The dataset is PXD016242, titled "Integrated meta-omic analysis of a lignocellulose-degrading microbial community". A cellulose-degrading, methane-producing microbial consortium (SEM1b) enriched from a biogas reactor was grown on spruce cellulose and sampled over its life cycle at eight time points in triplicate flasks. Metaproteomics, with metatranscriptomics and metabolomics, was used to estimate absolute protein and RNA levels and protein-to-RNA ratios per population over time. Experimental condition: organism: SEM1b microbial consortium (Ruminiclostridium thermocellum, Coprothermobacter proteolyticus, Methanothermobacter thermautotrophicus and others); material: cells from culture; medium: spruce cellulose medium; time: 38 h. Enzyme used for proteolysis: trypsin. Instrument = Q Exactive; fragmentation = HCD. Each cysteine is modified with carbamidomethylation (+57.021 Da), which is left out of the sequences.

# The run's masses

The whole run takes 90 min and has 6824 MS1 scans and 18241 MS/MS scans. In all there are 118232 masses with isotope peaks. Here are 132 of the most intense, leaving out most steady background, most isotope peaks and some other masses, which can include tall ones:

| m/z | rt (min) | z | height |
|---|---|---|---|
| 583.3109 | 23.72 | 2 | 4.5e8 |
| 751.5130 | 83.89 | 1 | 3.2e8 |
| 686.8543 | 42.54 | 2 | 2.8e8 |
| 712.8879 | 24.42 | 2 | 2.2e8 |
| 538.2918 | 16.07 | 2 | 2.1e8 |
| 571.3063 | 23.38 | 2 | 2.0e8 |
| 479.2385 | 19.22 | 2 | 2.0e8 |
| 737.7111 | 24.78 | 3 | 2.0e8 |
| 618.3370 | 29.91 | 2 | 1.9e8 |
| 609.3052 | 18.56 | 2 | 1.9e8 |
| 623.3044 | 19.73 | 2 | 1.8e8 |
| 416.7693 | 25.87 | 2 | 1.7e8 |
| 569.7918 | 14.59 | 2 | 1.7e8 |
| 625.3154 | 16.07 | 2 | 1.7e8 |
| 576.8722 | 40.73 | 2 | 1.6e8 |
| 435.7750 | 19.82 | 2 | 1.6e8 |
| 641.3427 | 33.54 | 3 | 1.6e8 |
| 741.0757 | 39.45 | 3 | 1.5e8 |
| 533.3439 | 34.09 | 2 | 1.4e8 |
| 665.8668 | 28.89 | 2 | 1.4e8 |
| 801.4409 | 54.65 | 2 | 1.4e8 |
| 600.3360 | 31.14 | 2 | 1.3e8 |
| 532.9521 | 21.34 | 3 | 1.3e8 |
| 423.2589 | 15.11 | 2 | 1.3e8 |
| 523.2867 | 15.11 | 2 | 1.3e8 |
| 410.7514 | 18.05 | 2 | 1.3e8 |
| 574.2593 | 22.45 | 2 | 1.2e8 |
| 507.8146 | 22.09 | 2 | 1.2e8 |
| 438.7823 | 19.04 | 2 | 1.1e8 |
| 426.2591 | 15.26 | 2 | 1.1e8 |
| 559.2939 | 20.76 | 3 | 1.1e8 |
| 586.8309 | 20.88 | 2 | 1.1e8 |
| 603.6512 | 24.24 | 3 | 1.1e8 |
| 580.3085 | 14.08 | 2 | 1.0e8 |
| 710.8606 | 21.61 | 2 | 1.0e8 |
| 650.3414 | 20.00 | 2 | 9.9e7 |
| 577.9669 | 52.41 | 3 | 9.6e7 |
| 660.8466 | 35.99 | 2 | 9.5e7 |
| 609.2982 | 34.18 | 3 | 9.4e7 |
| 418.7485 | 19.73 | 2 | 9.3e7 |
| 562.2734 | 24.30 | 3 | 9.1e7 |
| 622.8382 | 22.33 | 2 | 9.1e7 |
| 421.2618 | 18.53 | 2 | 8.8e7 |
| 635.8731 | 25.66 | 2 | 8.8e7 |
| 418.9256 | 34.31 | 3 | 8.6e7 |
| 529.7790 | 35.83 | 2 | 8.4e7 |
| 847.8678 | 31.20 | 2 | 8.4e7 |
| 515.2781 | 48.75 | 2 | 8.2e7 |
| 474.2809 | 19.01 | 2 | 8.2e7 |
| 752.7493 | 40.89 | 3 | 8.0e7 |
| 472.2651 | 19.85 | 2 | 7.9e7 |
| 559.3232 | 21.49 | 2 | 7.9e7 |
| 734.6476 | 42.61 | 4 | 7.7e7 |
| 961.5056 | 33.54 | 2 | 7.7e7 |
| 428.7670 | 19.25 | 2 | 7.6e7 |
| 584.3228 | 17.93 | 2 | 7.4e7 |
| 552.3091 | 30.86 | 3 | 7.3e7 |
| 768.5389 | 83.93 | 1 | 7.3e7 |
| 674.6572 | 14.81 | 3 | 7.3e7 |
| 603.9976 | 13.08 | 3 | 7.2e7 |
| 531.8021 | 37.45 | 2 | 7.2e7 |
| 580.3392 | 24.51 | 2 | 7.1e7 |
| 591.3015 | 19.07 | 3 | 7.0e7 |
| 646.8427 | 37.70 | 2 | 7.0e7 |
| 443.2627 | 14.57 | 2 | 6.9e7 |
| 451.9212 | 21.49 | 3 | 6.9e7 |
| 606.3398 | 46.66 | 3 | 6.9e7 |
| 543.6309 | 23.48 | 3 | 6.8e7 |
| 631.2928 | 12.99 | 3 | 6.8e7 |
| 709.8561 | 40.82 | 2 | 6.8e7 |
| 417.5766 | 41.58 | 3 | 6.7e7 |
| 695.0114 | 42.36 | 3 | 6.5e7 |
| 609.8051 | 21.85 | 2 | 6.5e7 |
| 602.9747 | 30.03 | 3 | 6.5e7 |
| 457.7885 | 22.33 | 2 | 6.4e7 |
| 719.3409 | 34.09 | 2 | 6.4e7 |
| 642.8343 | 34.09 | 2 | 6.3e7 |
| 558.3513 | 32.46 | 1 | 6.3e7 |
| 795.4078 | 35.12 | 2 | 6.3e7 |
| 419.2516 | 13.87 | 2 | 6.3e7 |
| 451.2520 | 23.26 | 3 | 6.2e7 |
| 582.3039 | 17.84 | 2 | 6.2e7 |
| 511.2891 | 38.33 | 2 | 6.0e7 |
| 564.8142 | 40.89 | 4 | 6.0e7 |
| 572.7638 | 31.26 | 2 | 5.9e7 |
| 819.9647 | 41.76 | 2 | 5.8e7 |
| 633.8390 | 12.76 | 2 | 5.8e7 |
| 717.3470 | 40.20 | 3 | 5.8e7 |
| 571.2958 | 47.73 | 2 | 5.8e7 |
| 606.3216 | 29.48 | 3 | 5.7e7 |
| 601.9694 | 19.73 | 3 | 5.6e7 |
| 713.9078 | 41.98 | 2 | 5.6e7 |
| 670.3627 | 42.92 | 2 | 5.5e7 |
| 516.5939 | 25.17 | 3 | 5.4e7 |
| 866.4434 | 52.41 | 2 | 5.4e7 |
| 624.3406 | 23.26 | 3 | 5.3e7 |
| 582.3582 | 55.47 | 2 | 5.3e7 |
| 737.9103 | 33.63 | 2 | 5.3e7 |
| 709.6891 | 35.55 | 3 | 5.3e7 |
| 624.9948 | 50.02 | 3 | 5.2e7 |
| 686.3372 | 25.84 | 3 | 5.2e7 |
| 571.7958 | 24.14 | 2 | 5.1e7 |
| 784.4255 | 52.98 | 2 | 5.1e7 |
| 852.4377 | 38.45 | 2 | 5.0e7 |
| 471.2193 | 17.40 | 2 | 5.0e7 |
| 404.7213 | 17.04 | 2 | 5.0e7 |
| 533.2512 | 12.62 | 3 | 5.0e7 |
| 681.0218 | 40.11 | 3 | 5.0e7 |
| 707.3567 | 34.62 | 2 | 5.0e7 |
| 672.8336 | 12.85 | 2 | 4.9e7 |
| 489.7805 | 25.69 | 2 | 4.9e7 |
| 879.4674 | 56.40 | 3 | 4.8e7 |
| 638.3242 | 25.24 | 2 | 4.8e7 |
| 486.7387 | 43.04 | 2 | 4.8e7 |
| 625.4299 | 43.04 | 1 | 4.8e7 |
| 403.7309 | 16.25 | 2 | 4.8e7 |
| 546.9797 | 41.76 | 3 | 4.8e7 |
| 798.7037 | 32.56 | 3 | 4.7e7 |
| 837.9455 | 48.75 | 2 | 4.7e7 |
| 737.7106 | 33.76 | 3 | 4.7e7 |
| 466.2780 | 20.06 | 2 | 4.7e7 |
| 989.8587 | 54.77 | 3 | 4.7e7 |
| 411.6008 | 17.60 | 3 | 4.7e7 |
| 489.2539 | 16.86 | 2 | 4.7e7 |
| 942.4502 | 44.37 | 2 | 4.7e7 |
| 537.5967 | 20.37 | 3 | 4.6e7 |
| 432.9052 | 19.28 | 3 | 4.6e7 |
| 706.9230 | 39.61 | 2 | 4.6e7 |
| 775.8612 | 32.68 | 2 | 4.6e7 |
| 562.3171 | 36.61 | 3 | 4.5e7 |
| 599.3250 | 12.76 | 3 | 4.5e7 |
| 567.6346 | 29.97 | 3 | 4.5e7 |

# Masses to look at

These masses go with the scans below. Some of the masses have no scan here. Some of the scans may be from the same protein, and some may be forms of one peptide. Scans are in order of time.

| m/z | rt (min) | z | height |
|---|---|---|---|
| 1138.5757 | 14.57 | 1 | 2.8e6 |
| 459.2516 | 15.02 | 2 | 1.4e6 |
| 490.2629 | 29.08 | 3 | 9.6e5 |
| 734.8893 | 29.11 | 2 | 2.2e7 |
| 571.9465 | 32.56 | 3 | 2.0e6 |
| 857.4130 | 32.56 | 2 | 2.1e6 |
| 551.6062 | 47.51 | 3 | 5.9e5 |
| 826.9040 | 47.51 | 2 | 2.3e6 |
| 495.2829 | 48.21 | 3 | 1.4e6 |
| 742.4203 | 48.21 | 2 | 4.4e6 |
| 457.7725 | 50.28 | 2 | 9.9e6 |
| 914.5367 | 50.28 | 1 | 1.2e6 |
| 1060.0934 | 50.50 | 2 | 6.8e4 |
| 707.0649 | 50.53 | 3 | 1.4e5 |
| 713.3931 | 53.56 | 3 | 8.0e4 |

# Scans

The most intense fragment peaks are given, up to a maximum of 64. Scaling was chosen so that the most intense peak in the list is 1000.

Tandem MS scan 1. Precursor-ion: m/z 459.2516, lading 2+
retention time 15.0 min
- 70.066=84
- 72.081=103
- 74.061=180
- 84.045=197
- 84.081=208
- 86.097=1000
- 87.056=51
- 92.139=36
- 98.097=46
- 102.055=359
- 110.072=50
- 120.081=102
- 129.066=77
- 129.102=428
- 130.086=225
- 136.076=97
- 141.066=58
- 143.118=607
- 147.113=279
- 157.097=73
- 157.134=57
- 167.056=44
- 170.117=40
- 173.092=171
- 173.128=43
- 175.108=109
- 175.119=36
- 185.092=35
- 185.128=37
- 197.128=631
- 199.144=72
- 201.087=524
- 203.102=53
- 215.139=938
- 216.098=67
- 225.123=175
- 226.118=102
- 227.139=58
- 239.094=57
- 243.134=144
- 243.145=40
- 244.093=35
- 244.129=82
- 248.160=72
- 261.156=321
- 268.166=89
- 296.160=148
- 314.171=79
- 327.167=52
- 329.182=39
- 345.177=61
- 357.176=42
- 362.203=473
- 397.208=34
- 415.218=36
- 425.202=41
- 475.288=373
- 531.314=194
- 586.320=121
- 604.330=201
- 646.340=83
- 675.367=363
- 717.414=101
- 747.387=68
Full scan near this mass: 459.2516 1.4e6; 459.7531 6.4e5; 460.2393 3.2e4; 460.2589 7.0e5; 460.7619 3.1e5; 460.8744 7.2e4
Best match: EAIENTIK
Conf.: high
Also possible: none
From: Putative aminopeptidase FrvX (SAMN05660923_00943, A0A1H2UUZ4, Tepidimicrobium xylanilyticum)
Fragment ions: Imm-L/I (86.10) | b2 (201.09) | y1-H2O (129.10) | y4 (475.29) | a1 (102.06) | y1 (147.11) | y1-NH3 (130.09) | Imm-K-NH3 (84.08) | y5 (604.33) | Imm-E-H2O (84.05) | Imm-T (74.06) | a2 (173.09) | b3-H2O (296.16) | y5-H2O (586.32) | y6 (717.41) | b3 (314.17) | Imm-N (87.06) | int. IEN (357.18) | b4-H2O (425.20) | int. NTI (329.18)

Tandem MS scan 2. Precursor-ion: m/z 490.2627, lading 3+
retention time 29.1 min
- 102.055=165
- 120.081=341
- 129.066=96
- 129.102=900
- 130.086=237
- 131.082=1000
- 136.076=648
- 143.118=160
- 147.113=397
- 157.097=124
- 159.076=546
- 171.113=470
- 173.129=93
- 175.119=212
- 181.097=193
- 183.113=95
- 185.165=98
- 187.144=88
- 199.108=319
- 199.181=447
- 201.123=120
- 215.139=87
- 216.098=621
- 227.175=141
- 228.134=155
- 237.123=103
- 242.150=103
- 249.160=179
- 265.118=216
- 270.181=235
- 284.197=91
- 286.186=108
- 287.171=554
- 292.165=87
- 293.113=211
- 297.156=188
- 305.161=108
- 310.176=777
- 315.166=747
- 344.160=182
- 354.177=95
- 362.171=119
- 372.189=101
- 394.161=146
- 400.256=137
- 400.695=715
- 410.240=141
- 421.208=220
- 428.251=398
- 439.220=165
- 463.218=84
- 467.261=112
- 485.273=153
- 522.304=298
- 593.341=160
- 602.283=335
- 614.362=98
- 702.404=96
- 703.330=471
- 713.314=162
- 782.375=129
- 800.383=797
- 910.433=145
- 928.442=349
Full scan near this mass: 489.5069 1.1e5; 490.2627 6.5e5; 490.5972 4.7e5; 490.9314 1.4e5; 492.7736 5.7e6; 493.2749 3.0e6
Best match: SAGVIIGAPTYEYK
Conf.: high
Also possible: none
From: Beta-lactamase domain protein (Cthe_1485, A3DFI5, Acetivibrio thermocellus)
Fragment ions: a2 (131.08) | y1-H2O (129.10) | y6 (800.38) | y2 (310.18) | b4 (315.17) | y6^2 (400.70) | Imm-Y (136.08) | b3 (216.10) | a4 (287.17) | b2 (159.08) | y5 (703.33) | int. IG (171.11) | int. II-CO (199.18) | b5 (428.25) | y1 (147.11) | y8 (928.44) | y4 (602.28) | int. PT (199.11) | y1-NH3 (130.09) | int. GVI (270.18) | y3-H2O (421.21) | int. TY (265.12) | int. YE (293.11) | int. PT-H2O (181.10) | b4-H2O (297.16) | int. PTY-H2O (344.16) | y3 (439.22) | Imm-E (102.06) | int. IG-CO (143.12) | int. AGV (228.13) | int. TYE (394.16) | y8-H2O (910.43) | int. II (227.18) | b5-H2O (410.24) | a5 (400.26) | y6-H2O (782.38) | int. GV (157.10) | int. PTY (362.17) | int. TY-CO (237.12) | int. IGA (242.15) | int. AG (129.07) | int. IIG (284.20) | y2-H2O (292.17)

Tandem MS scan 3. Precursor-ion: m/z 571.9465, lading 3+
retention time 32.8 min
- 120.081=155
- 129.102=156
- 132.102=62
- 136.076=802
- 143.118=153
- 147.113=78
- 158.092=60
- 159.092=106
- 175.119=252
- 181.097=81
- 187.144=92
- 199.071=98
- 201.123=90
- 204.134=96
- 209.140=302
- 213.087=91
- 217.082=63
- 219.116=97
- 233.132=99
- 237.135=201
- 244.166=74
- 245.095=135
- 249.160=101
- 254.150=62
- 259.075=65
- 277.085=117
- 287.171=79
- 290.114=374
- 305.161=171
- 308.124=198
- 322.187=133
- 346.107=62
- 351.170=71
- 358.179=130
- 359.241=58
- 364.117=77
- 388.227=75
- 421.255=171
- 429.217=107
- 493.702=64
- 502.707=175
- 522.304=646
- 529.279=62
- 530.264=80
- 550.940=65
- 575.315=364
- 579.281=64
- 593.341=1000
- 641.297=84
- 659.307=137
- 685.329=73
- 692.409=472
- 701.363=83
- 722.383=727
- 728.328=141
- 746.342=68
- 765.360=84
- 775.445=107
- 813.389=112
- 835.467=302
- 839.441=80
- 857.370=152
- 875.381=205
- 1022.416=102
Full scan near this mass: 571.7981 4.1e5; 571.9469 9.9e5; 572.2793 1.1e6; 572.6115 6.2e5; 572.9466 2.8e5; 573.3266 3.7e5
Best match: M[+15.9949]PLATESEM[+15.9949]VATVFR
Conf.: high
Also possible: none
From: Beta-lactamase domain protein (Cthe_1485, A3DFI5, Acetivibrio thermocellus)
Fragment ions: y5 (593.34) | y4 (522.30) | y6 (692.41) | y1 (175.12) | b8 (875.38) | y3 (421.26) | y2-NH3 (305.16) | Imm-F (120.08) | b8-H2O (857.37) | b7-H2O (728.33) | b6 (659.31) | b2 (245.10) | y2 (322.19) | b3 (358.18) | int. EM[+15.9949] (277.09) | y7-CH4SO (775.45) | b4 (429.22) | b9 (1022.42) | int. ES-H2O (199.07) | int. TV (201.12) | b6-H2O (641.30) | b2-CH4SO (181.10) | b5 (530.26) | y7 (839.44) | int. SEM[+15.9949] (364.12) | b7 (746.34) | int. EM[+15.9949]-H2O (259.08) | int. ES (217.08) | int. SEM[+15.9949]-H2O (346.11) | y1-NH3 (158.09)

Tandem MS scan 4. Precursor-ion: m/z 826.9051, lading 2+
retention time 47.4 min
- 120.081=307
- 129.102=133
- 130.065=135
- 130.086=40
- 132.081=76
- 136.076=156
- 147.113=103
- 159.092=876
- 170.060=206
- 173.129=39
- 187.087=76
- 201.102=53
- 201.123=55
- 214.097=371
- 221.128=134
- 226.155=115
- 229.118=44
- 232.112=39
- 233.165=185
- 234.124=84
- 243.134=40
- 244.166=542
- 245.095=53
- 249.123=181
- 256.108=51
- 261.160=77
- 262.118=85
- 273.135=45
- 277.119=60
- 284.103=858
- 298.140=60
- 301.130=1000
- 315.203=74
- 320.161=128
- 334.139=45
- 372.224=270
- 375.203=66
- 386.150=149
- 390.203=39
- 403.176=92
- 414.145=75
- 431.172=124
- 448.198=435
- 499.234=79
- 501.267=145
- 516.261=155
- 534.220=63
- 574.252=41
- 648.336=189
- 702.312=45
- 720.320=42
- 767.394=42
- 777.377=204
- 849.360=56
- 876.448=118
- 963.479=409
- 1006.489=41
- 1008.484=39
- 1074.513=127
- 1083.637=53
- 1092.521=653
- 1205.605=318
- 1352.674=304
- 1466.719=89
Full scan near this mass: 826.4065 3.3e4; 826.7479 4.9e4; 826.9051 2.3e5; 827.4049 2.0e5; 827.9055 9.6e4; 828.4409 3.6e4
Best match: WNFIESVEFEGAPK
Conf.: high
Also possible: none
From: Beta-lactamase domain protein (Cthe_1485, A3DFI5, Acetivibrio thermocellus)
Fragment ions: b2 (301.13) | Imm-W (159.09) | b2-NH3 (284.10) | y10 (1092.52) | y2 (244.17) | b3 (448.20) | y9 (963.48) | y11 (1205.61) | Imm-F (120.08) | y12 (1352.67) | y4 (372.22) | y7 (777.38) | y6 (648.34) | int. FI-CO (233.17) | int. EF-CO (249.12) | y5 (501.27) | y1-H2O (129.10) | y10-H2O (1074.51) | b3-NH3 (431.17) | y8 (876.45) | y2-H2O (226.16) | y1 (147.11) | y13 (1466.72) | int. NF (262.12) | int. NF-CO (234.12) | int. FI (261.16) | y3 (315.20) | int. NFI (375.20) | int. EF (277.12) | int. VE-CO (201.12) | int. FEG (334.14) | a2 (273.14) | int. VE (229.12) | int. IE (243.13) | y1-NH3 (130.09) | int. FIE (390.20)

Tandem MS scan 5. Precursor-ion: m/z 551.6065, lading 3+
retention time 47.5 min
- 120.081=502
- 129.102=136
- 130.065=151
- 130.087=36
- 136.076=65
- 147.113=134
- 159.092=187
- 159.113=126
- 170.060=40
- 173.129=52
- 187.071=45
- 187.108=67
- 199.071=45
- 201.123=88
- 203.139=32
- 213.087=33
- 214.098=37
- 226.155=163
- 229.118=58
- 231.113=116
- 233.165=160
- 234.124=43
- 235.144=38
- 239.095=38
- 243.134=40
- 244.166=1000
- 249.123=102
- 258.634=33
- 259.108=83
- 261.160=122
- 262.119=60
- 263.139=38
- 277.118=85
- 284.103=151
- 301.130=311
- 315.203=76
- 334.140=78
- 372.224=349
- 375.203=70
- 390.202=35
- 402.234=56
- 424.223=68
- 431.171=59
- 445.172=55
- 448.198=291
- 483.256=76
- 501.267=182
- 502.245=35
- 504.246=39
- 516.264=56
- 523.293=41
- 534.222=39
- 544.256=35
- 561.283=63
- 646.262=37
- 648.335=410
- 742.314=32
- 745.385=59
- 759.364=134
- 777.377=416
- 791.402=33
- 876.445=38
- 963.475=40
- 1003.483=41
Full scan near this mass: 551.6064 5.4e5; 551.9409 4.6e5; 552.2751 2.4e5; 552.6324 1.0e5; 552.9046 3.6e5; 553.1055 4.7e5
The same neutral mass as scan 4, in a different charge state and at about the same time. Recurring here: scan 4's y2, y3, y4, y5, y6, y7, y8 and y9.
Best match: WNFIESVEFEGAPK
Conf.: high
Also possible: none
From: Beta-lactamase domain protein (Cthe_1485, A3DFI5, Acetivibrio thermocellus)
Fragment ions: y2 (244.17) | Imm-F (120.08) | y7 (777.38) | y6 (648.34) | y4 (372.22) | b2 (301.13) | b3 (448.20) | Imm-W (159.09) | y5 (501.27) | y2-H2O (226.16) | int. FI-CO (233.17) | b2-NH3 (284.10) | y1-H2O (129.10) | y7-H2O (759.36) | y1 (147.11) | int. SV-CO (159.11) | int. FI (261.16) | int. EF-CO (249.12) | int. VE-CO (201.12) | int. EF (277.12) | int. EF-H2O (259.11) | int. FEG (334.14) | y5-H2O (483.26) | y3 (315.20) | int. NFI (375.20) | int. SV (187.11) | b4 (561.28) | int. NF (262.12) | b3-NH3 (431.17) | int. VE (229.12) | int. EG (187.07) | int. NF-CO (234.12) | y9 (963.48) | int. IE (243.13) | int. NFIE (504.25) | y8 (876.45) | y1-NH3 (130.09) | int. FIE (390.20) | b4-NH3 (544.26)

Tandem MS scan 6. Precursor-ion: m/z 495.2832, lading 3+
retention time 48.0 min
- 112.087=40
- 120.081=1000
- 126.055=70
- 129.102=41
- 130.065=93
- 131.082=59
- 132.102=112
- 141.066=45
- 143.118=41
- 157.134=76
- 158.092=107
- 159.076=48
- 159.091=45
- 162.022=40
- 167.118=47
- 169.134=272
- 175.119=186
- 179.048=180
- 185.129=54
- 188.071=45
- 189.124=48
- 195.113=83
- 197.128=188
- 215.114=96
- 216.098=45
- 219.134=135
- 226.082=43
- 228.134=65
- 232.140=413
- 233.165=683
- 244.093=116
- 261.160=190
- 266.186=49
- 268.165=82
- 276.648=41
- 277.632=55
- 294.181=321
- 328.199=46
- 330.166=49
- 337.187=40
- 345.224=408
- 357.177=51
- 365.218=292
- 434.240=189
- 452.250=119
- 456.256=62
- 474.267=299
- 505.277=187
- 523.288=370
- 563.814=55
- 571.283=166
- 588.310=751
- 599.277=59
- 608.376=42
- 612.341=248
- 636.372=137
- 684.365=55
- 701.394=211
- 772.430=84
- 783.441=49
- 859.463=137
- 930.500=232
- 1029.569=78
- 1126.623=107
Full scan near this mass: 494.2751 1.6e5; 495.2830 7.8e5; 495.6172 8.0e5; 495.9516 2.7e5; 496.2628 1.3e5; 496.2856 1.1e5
Best match: LFPPVASALNELGR
Conf.: high
Also possible: none
From: Beta-lactamase domain protein (Cthe_1485, A3DFI5, Acetivibrio thermocellus)
Fragment ions: Imm-F (120.08) | y5 (588.31) | a2 (233.17) | y2 (232.14) | y3 (345.22) | int. PPVASA (523.29) | int. PPV (294.18) | y4 (474.27) | int. PPVA (365.22) | int. PV-CO (169.13) | y12^2 (612.34) | y9 (930.50) | y6 (701.39) | b2 (261.16) | int. PV (197.13) | y1 (175.12) | y5-NH3 (571.28) | y8 (859.46) | int. PPVAS (452.25) | int. NE (244.09) | y11 (1126.62) | y1-NH3 (158.09) | y2-NH3 (215.11) | y7 (772.43) | int. PP (195.11) | int. PVA (268.17) | y10 (1029.57) | int. AL-CO (157.13) | int. LN (228.13) | y4-H2O (456.26) | int. AS-CO (131.08) | y11^2 (563.81) | y6-NH3 (684.37) | int. AL (185.13) | int. LNE (357.18) | b8 (783.44) | int. AS (159.08) | int. PP-CO (167.12) | y3-NH3 (328.20) | int. AS-H2O (141.07) | int. NE-CO (216.10) | int. NE-H2O (226.08) | Imm-R-NH3 (112.09)

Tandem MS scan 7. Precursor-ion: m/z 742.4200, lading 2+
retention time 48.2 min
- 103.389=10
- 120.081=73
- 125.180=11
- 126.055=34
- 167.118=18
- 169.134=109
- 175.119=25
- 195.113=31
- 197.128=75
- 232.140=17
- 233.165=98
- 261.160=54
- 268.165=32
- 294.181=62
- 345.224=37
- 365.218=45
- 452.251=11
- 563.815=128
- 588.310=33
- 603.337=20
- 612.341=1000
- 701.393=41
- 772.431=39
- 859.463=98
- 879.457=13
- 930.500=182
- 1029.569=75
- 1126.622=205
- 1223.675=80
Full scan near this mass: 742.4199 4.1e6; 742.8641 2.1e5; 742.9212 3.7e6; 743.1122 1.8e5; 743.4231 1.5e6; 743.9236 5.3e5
The same neutral mass as scan 6, in a different charge state and at about the same time. Shared peaks include scan 6's y6, y7, y8, y9, y10, y11, y11^2 and y12^2.
Best match: LFPPVASALNELGR
Conf.: high
Also possible: none
From: Beta-lactamase domain protein (Cthe_1485, A3DFI5, Acetivibrio thermocellus)
Fragment ions: y12^2 (612.34) | y11 (1126.62) | y9 (930.50) | y11^2 (563.82) | int. PV-CO (169.13) | y8 (859.46) | a2 (233.17) | y12 (1223.68) | int. PV (197.13) | y10 (1029.57) | Imm-F (120.08) | int. PPV (294.18) | b2 (261.16) | int. PPVA (365.22) | y6 (701.39) | y7 (772.43) | y3 (345.22) | y5 (588.31) | int. PVA (268.17) | int. PP (195.11) | y1 (175.12) | y12-H2O^2 (603.34) | int. PP-CO (167.12) | y2 (232.14) | int. PPVAS (452.25)

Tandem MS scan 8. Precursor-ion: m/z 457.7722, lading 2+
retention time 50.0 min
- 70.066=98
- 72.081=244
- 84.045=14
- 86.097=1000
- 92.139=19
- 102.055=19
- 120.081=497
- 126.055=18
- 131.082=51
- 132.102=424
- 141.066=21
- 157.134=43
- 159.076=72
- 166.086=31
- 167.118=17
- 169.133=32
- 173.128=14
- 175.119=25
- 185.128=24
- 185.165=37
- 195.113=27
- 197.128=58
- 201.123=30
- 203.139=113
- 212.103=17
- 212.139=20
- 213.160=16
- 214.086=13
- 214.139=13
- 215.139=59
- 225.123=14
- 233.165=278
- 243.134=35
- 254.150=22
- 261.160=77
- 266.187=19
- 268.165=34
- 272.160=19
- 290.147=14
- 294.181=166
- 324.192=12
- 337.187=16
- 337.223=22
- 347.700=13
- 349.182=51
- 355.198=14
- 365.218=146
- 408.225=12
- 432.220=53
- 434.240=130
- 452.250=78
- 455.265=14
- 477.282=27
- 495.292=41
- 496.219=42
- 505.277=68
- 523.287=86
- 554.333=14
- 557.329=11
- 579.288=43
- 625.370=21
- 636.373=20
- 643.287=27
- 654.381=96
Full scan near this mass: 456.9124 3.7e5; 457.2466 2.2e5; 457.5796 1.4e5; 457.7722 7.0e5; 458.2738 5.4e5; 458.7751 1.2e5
Compared with scan 7, the neutral mass is about 569.30 Da lighter. The peaks in common include scan 7's b2. Moved by the same mass: scan 7's y6 to 132.10 (y1 here), y7 to 203.14 (y2 here), y11 to 557.33 (y6 here), y12 to 654.38 (y7 here).
Best match: LFPPVASAL
Conf.: high
Also possible: none
From: Beta-lactamase domain protein (Cthe_1485, A3DFI5, Acetivibrio thermocellus)
Fragment ions: Imm-L/I (86.10) | Imm-F (120.08) | y1 (132.10) | a2 (233.17) | Imm-V (72.08) | int. PPV (294.18) | int. PPVA (365.22) | y2 (203.14) | Imm-P (70.07) | y7 (654.38) | int. PPVASA (523.29) | int. PPVAS (452.25) | b2 (261.16) | int. AS (159.08) | int. PV (197.13) | int. AS-CO (131.08) | int. PVA (268.17) | int. PV-CO (169.13) | int. PP (195.11) | y2-H2O (185.13) | int. AS-H2O (141.07) | b6 (625.37) | y7-H2O (636.37) | y3-H2O (272.16) | int. PP-CO (167.12) | b4 (455.27) | b5 (554.33) | int. PVAS (355.20) | y6 (557.33)

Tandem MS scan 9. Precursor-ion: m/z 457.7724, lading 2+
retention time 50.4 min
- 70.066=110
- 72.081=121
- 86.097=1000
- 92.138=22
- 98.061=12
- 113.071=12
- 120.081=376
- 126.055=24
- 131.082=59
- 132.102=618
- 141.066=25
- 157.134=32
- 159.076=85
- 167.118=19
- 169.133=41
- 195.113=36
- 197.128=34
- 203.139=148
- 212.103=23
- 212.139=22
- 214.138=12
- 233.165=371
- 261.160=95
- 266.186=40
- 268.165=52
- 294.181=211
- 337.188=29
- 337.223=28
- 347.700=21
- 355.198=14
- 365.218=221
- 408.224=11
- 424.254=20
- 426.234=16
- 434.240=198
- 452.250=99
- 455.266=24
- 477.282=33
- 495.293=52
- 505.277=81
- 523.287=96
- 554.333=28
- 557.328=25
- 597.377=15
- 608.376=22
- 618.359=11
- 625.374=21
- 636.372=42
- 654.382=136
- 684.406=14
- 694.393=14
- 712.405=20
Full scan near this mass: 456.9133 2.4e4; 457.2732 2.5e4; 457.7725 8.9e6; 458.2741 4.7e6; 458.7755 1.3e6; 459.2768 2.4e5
Same precursor as scan 8 and at about the same time. Shared peaks include scan 8's b2, b4, b5, b6, y1, y2, y6 and y7.
Best match: LFPPVASAL
Conf.: high
Also possible: none
From: Beta-lactamase domain protein (Cthe_1485, A3DFI5, Acetivibrio thermocellus)
Fragment ions: Imm-L/I (86.10) | y1 (132.10) | Imm-F (120.08) | a2 (233.17) | int. PPVA (365.22) | int. PPV (294.18) | y2 (203.14) | y7 (654.38) | Imm-V (72.08) | Imm-P (70.07) | int. PPVAS (452.25) | int. PPVASA (523.29) | b2 (261.16) | int. AS (159.08) | int. AS-CO (131.08) | int. PVA (268.17) | y7-H2O (636.37) | int. PV-CO (169.13) | int. PP (195.11) | int. PV (197.13) | b5 (554.33) | y6 (557.33) | int. AS-H2O (141.07) | b4 (455.27) | b6 (625.37) | b7 (712.41) | int. PP-CO (167.12) | int. PVASA (426.23) | a6 (597.38) | int. PVAS (355.20) | b7-H2O (694.39) | a7 (684.41)

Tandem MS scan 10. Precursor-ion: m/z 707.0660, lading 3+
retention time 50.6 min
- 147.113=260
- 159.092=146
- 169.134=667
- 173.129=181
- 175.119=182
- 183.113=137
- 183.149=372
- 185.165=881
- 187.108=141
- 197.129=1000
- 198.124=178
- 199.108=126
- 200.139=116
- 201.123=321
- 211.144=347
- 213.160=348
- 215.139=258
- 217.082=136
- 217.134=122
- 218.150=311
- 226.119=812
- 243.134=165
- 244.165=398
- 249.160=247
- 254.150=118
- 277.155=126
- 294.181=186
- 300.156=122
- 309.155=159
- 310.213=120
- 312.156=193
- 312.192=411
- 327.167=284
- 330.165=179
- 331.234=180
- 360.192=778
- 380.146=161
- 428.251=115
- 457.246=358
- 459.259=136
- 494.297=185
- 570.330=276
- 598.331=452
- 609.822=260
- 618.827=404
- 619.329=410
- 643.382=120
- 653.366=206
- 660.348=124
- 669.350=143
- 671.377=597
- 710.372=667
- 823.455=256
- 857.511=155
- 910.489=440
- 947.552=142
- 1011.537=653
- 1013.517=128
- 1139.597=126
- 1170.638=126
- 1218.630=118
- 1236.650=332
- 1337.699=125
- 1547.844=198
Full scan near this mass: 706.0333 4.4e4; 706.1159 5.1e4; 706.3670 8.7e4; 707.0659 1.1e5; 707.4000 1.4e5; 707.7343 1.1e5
Best match: VIPVYPITPQTSISEYLAK
Conf.: high
Also possible: none
From: Pyruvate synthase subunit PorA (porA, P56810, Methanothermobacter thermautotrophicus)
Fragment ions: a2 (185.17) | int. PVY (360.19) | y6 (710.37) | y9 (1011.54) | int. PVYPIT (671.38) | y8 (910.49) | int. PIT (312.19) | y11^2 isotope (619.33) | y11^2 (618.83) | int. PVYP (457.25) | b2 (213.16) | y11 (1236.65) | y2-NH3 (201.12) | y2 (218.15) | int. TPQ (327.17) | int. PVYPI (570.33) | y11-H2O^2 (609.82) | y1 (147.11) | y7 (823.46) | y14 (1547.84) | int. ISE-H2O (312.16) | int. PIT-H2O (294.18) | y4 (494.30) | y3 (331.23) | int. ISE (330.17) | int. SEY (380.15) | int. TPQ-H2O (309.16) | y12^2 (669.35) | y10 (1139.60) | y12 (1337.70) | y12-H2O^2 (660.35) | b3 (310.21) | y11-H2O (1218.63) | y2-H2O (200.14)

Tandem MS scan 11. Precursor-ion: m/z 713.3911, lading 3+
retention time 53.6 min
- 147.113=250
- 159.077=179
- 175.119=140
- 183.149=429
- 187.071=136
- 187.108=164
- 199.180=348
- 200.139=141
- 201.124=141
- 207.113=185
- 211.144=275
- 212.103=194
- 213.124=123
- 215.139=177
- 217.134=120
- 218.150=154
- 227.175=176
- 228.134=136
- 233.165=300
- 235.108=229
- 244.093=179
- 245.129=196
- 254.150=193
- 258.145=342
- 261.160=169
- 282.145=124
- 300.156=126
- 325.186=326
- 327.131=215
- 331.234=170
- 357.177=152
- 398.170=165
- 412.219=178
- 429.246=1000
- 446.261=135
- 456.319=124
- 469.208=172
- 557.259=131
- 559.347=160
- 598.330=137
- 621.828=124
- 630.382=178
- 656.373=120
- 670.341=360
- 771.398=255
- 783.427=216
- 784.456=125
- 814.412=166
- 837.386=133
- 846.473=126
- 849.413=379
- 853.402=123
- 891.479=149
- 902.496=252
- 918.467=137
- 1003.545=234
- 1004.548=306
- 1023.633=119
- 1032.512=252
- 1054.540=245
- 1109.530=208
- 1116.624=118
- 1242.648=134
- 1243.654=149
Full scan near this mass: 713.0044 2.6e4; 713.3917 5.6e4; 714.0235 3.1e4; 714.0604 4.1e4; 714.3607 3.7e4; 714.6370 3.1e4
Best match: LIAENELLPLNFDNIPNAK
Conf.: high
Also possible: none
From: Extracellular solute-binding protein family 1 (Cthe_0747, A3DDF3, Acetivibrio thermocellus)
Fragment ions: y4 (429.25) | b6 (670.34) | a2 (199.18) | int. PLN (325.19) | y7 (771.40) | y9 (1032.51) | y1 (147.11) | b7 (783.43) | y4-NH3 (412.22) | b2 (227.18) | y2 (218.15) | int. NEL (357.18) | y11 isotope (1243.65) | y2-H2O (200.14) | y2-NH3 (201.12) | y8 (918.47) | y11 (1242.65) | y11^2 (621.83) | y6 (656.37)

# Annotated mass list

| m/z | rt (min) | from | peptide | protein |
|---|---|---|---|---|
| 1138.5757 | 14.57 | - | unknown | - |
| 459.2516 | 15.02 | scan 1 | EAIENTIK | Putative aminopeptidase FrvX (A0A1H2UUZ4) |
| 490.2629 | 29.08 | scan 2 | SAGVIIGAPTYEYK | Beta-lactamase domain protein (A3DFI5) |
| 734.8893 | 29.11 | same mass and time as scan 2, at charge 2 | SAGVIIGAPTYEYK | Beta-lactamase domain protein (A3DFI5) |
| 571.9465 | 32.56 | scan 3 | M[+15.9949]PLATESEM[+15.9949]VATVFR | Beta-lactamase domain protein (A3DFI5) |
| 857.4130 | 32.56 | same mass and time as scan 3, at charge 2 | M[+15.9949]PLATESEM[+15.9949]VATVFR | Beta-lactamase domain protein (A3DFI5) |
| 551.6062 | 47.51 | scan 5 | WNFIESVEFEGAPK | Beta-lactamase domain protein (A3DFI5) |
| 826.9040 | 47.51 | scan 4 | WNFIESVEFEGAPK | Beta-lactamase domain protein (A3DFI5) |
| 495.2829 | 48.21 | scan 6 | LFPPVASALNELGR | Beta-lactamase domain protein (A3DFI5) |
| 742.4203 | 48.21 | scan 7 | LFPPVASALNELGR | Beta-lactamase domain protein (A3DFI5) |
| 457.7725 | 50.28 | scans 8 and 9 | LFPPVASAL | Beta-lactamase domain protein (A3DFI5) |
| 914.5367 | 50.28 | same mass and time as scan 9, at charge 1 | LFPPVASAL | Beta-lactamase domain protein (A3DFI5) |
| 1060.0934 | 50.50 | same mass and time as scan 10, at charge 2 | VIPVYPITPQTSISEYLAK | porA |
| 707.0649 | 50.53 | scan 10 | VIPVYPITPQTSISEYLAK | porA |
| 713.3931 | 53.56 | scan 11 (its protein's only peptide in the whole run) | LIAENELLPLNFDNIPNAK | Extracellular solute-binding protein family 1 (A3DDF3) (rests on one peptide) |

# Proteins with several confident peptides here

- Scans 2, 3, 4, 5, 6, 7, 8 and 9: 5 peptides of Beta-lactamase domain protein (Cthe_1485, A3DFI5, Acetivibrio thermocellus). These scans cover residues 303-345 and 380-393 of its 417 residues.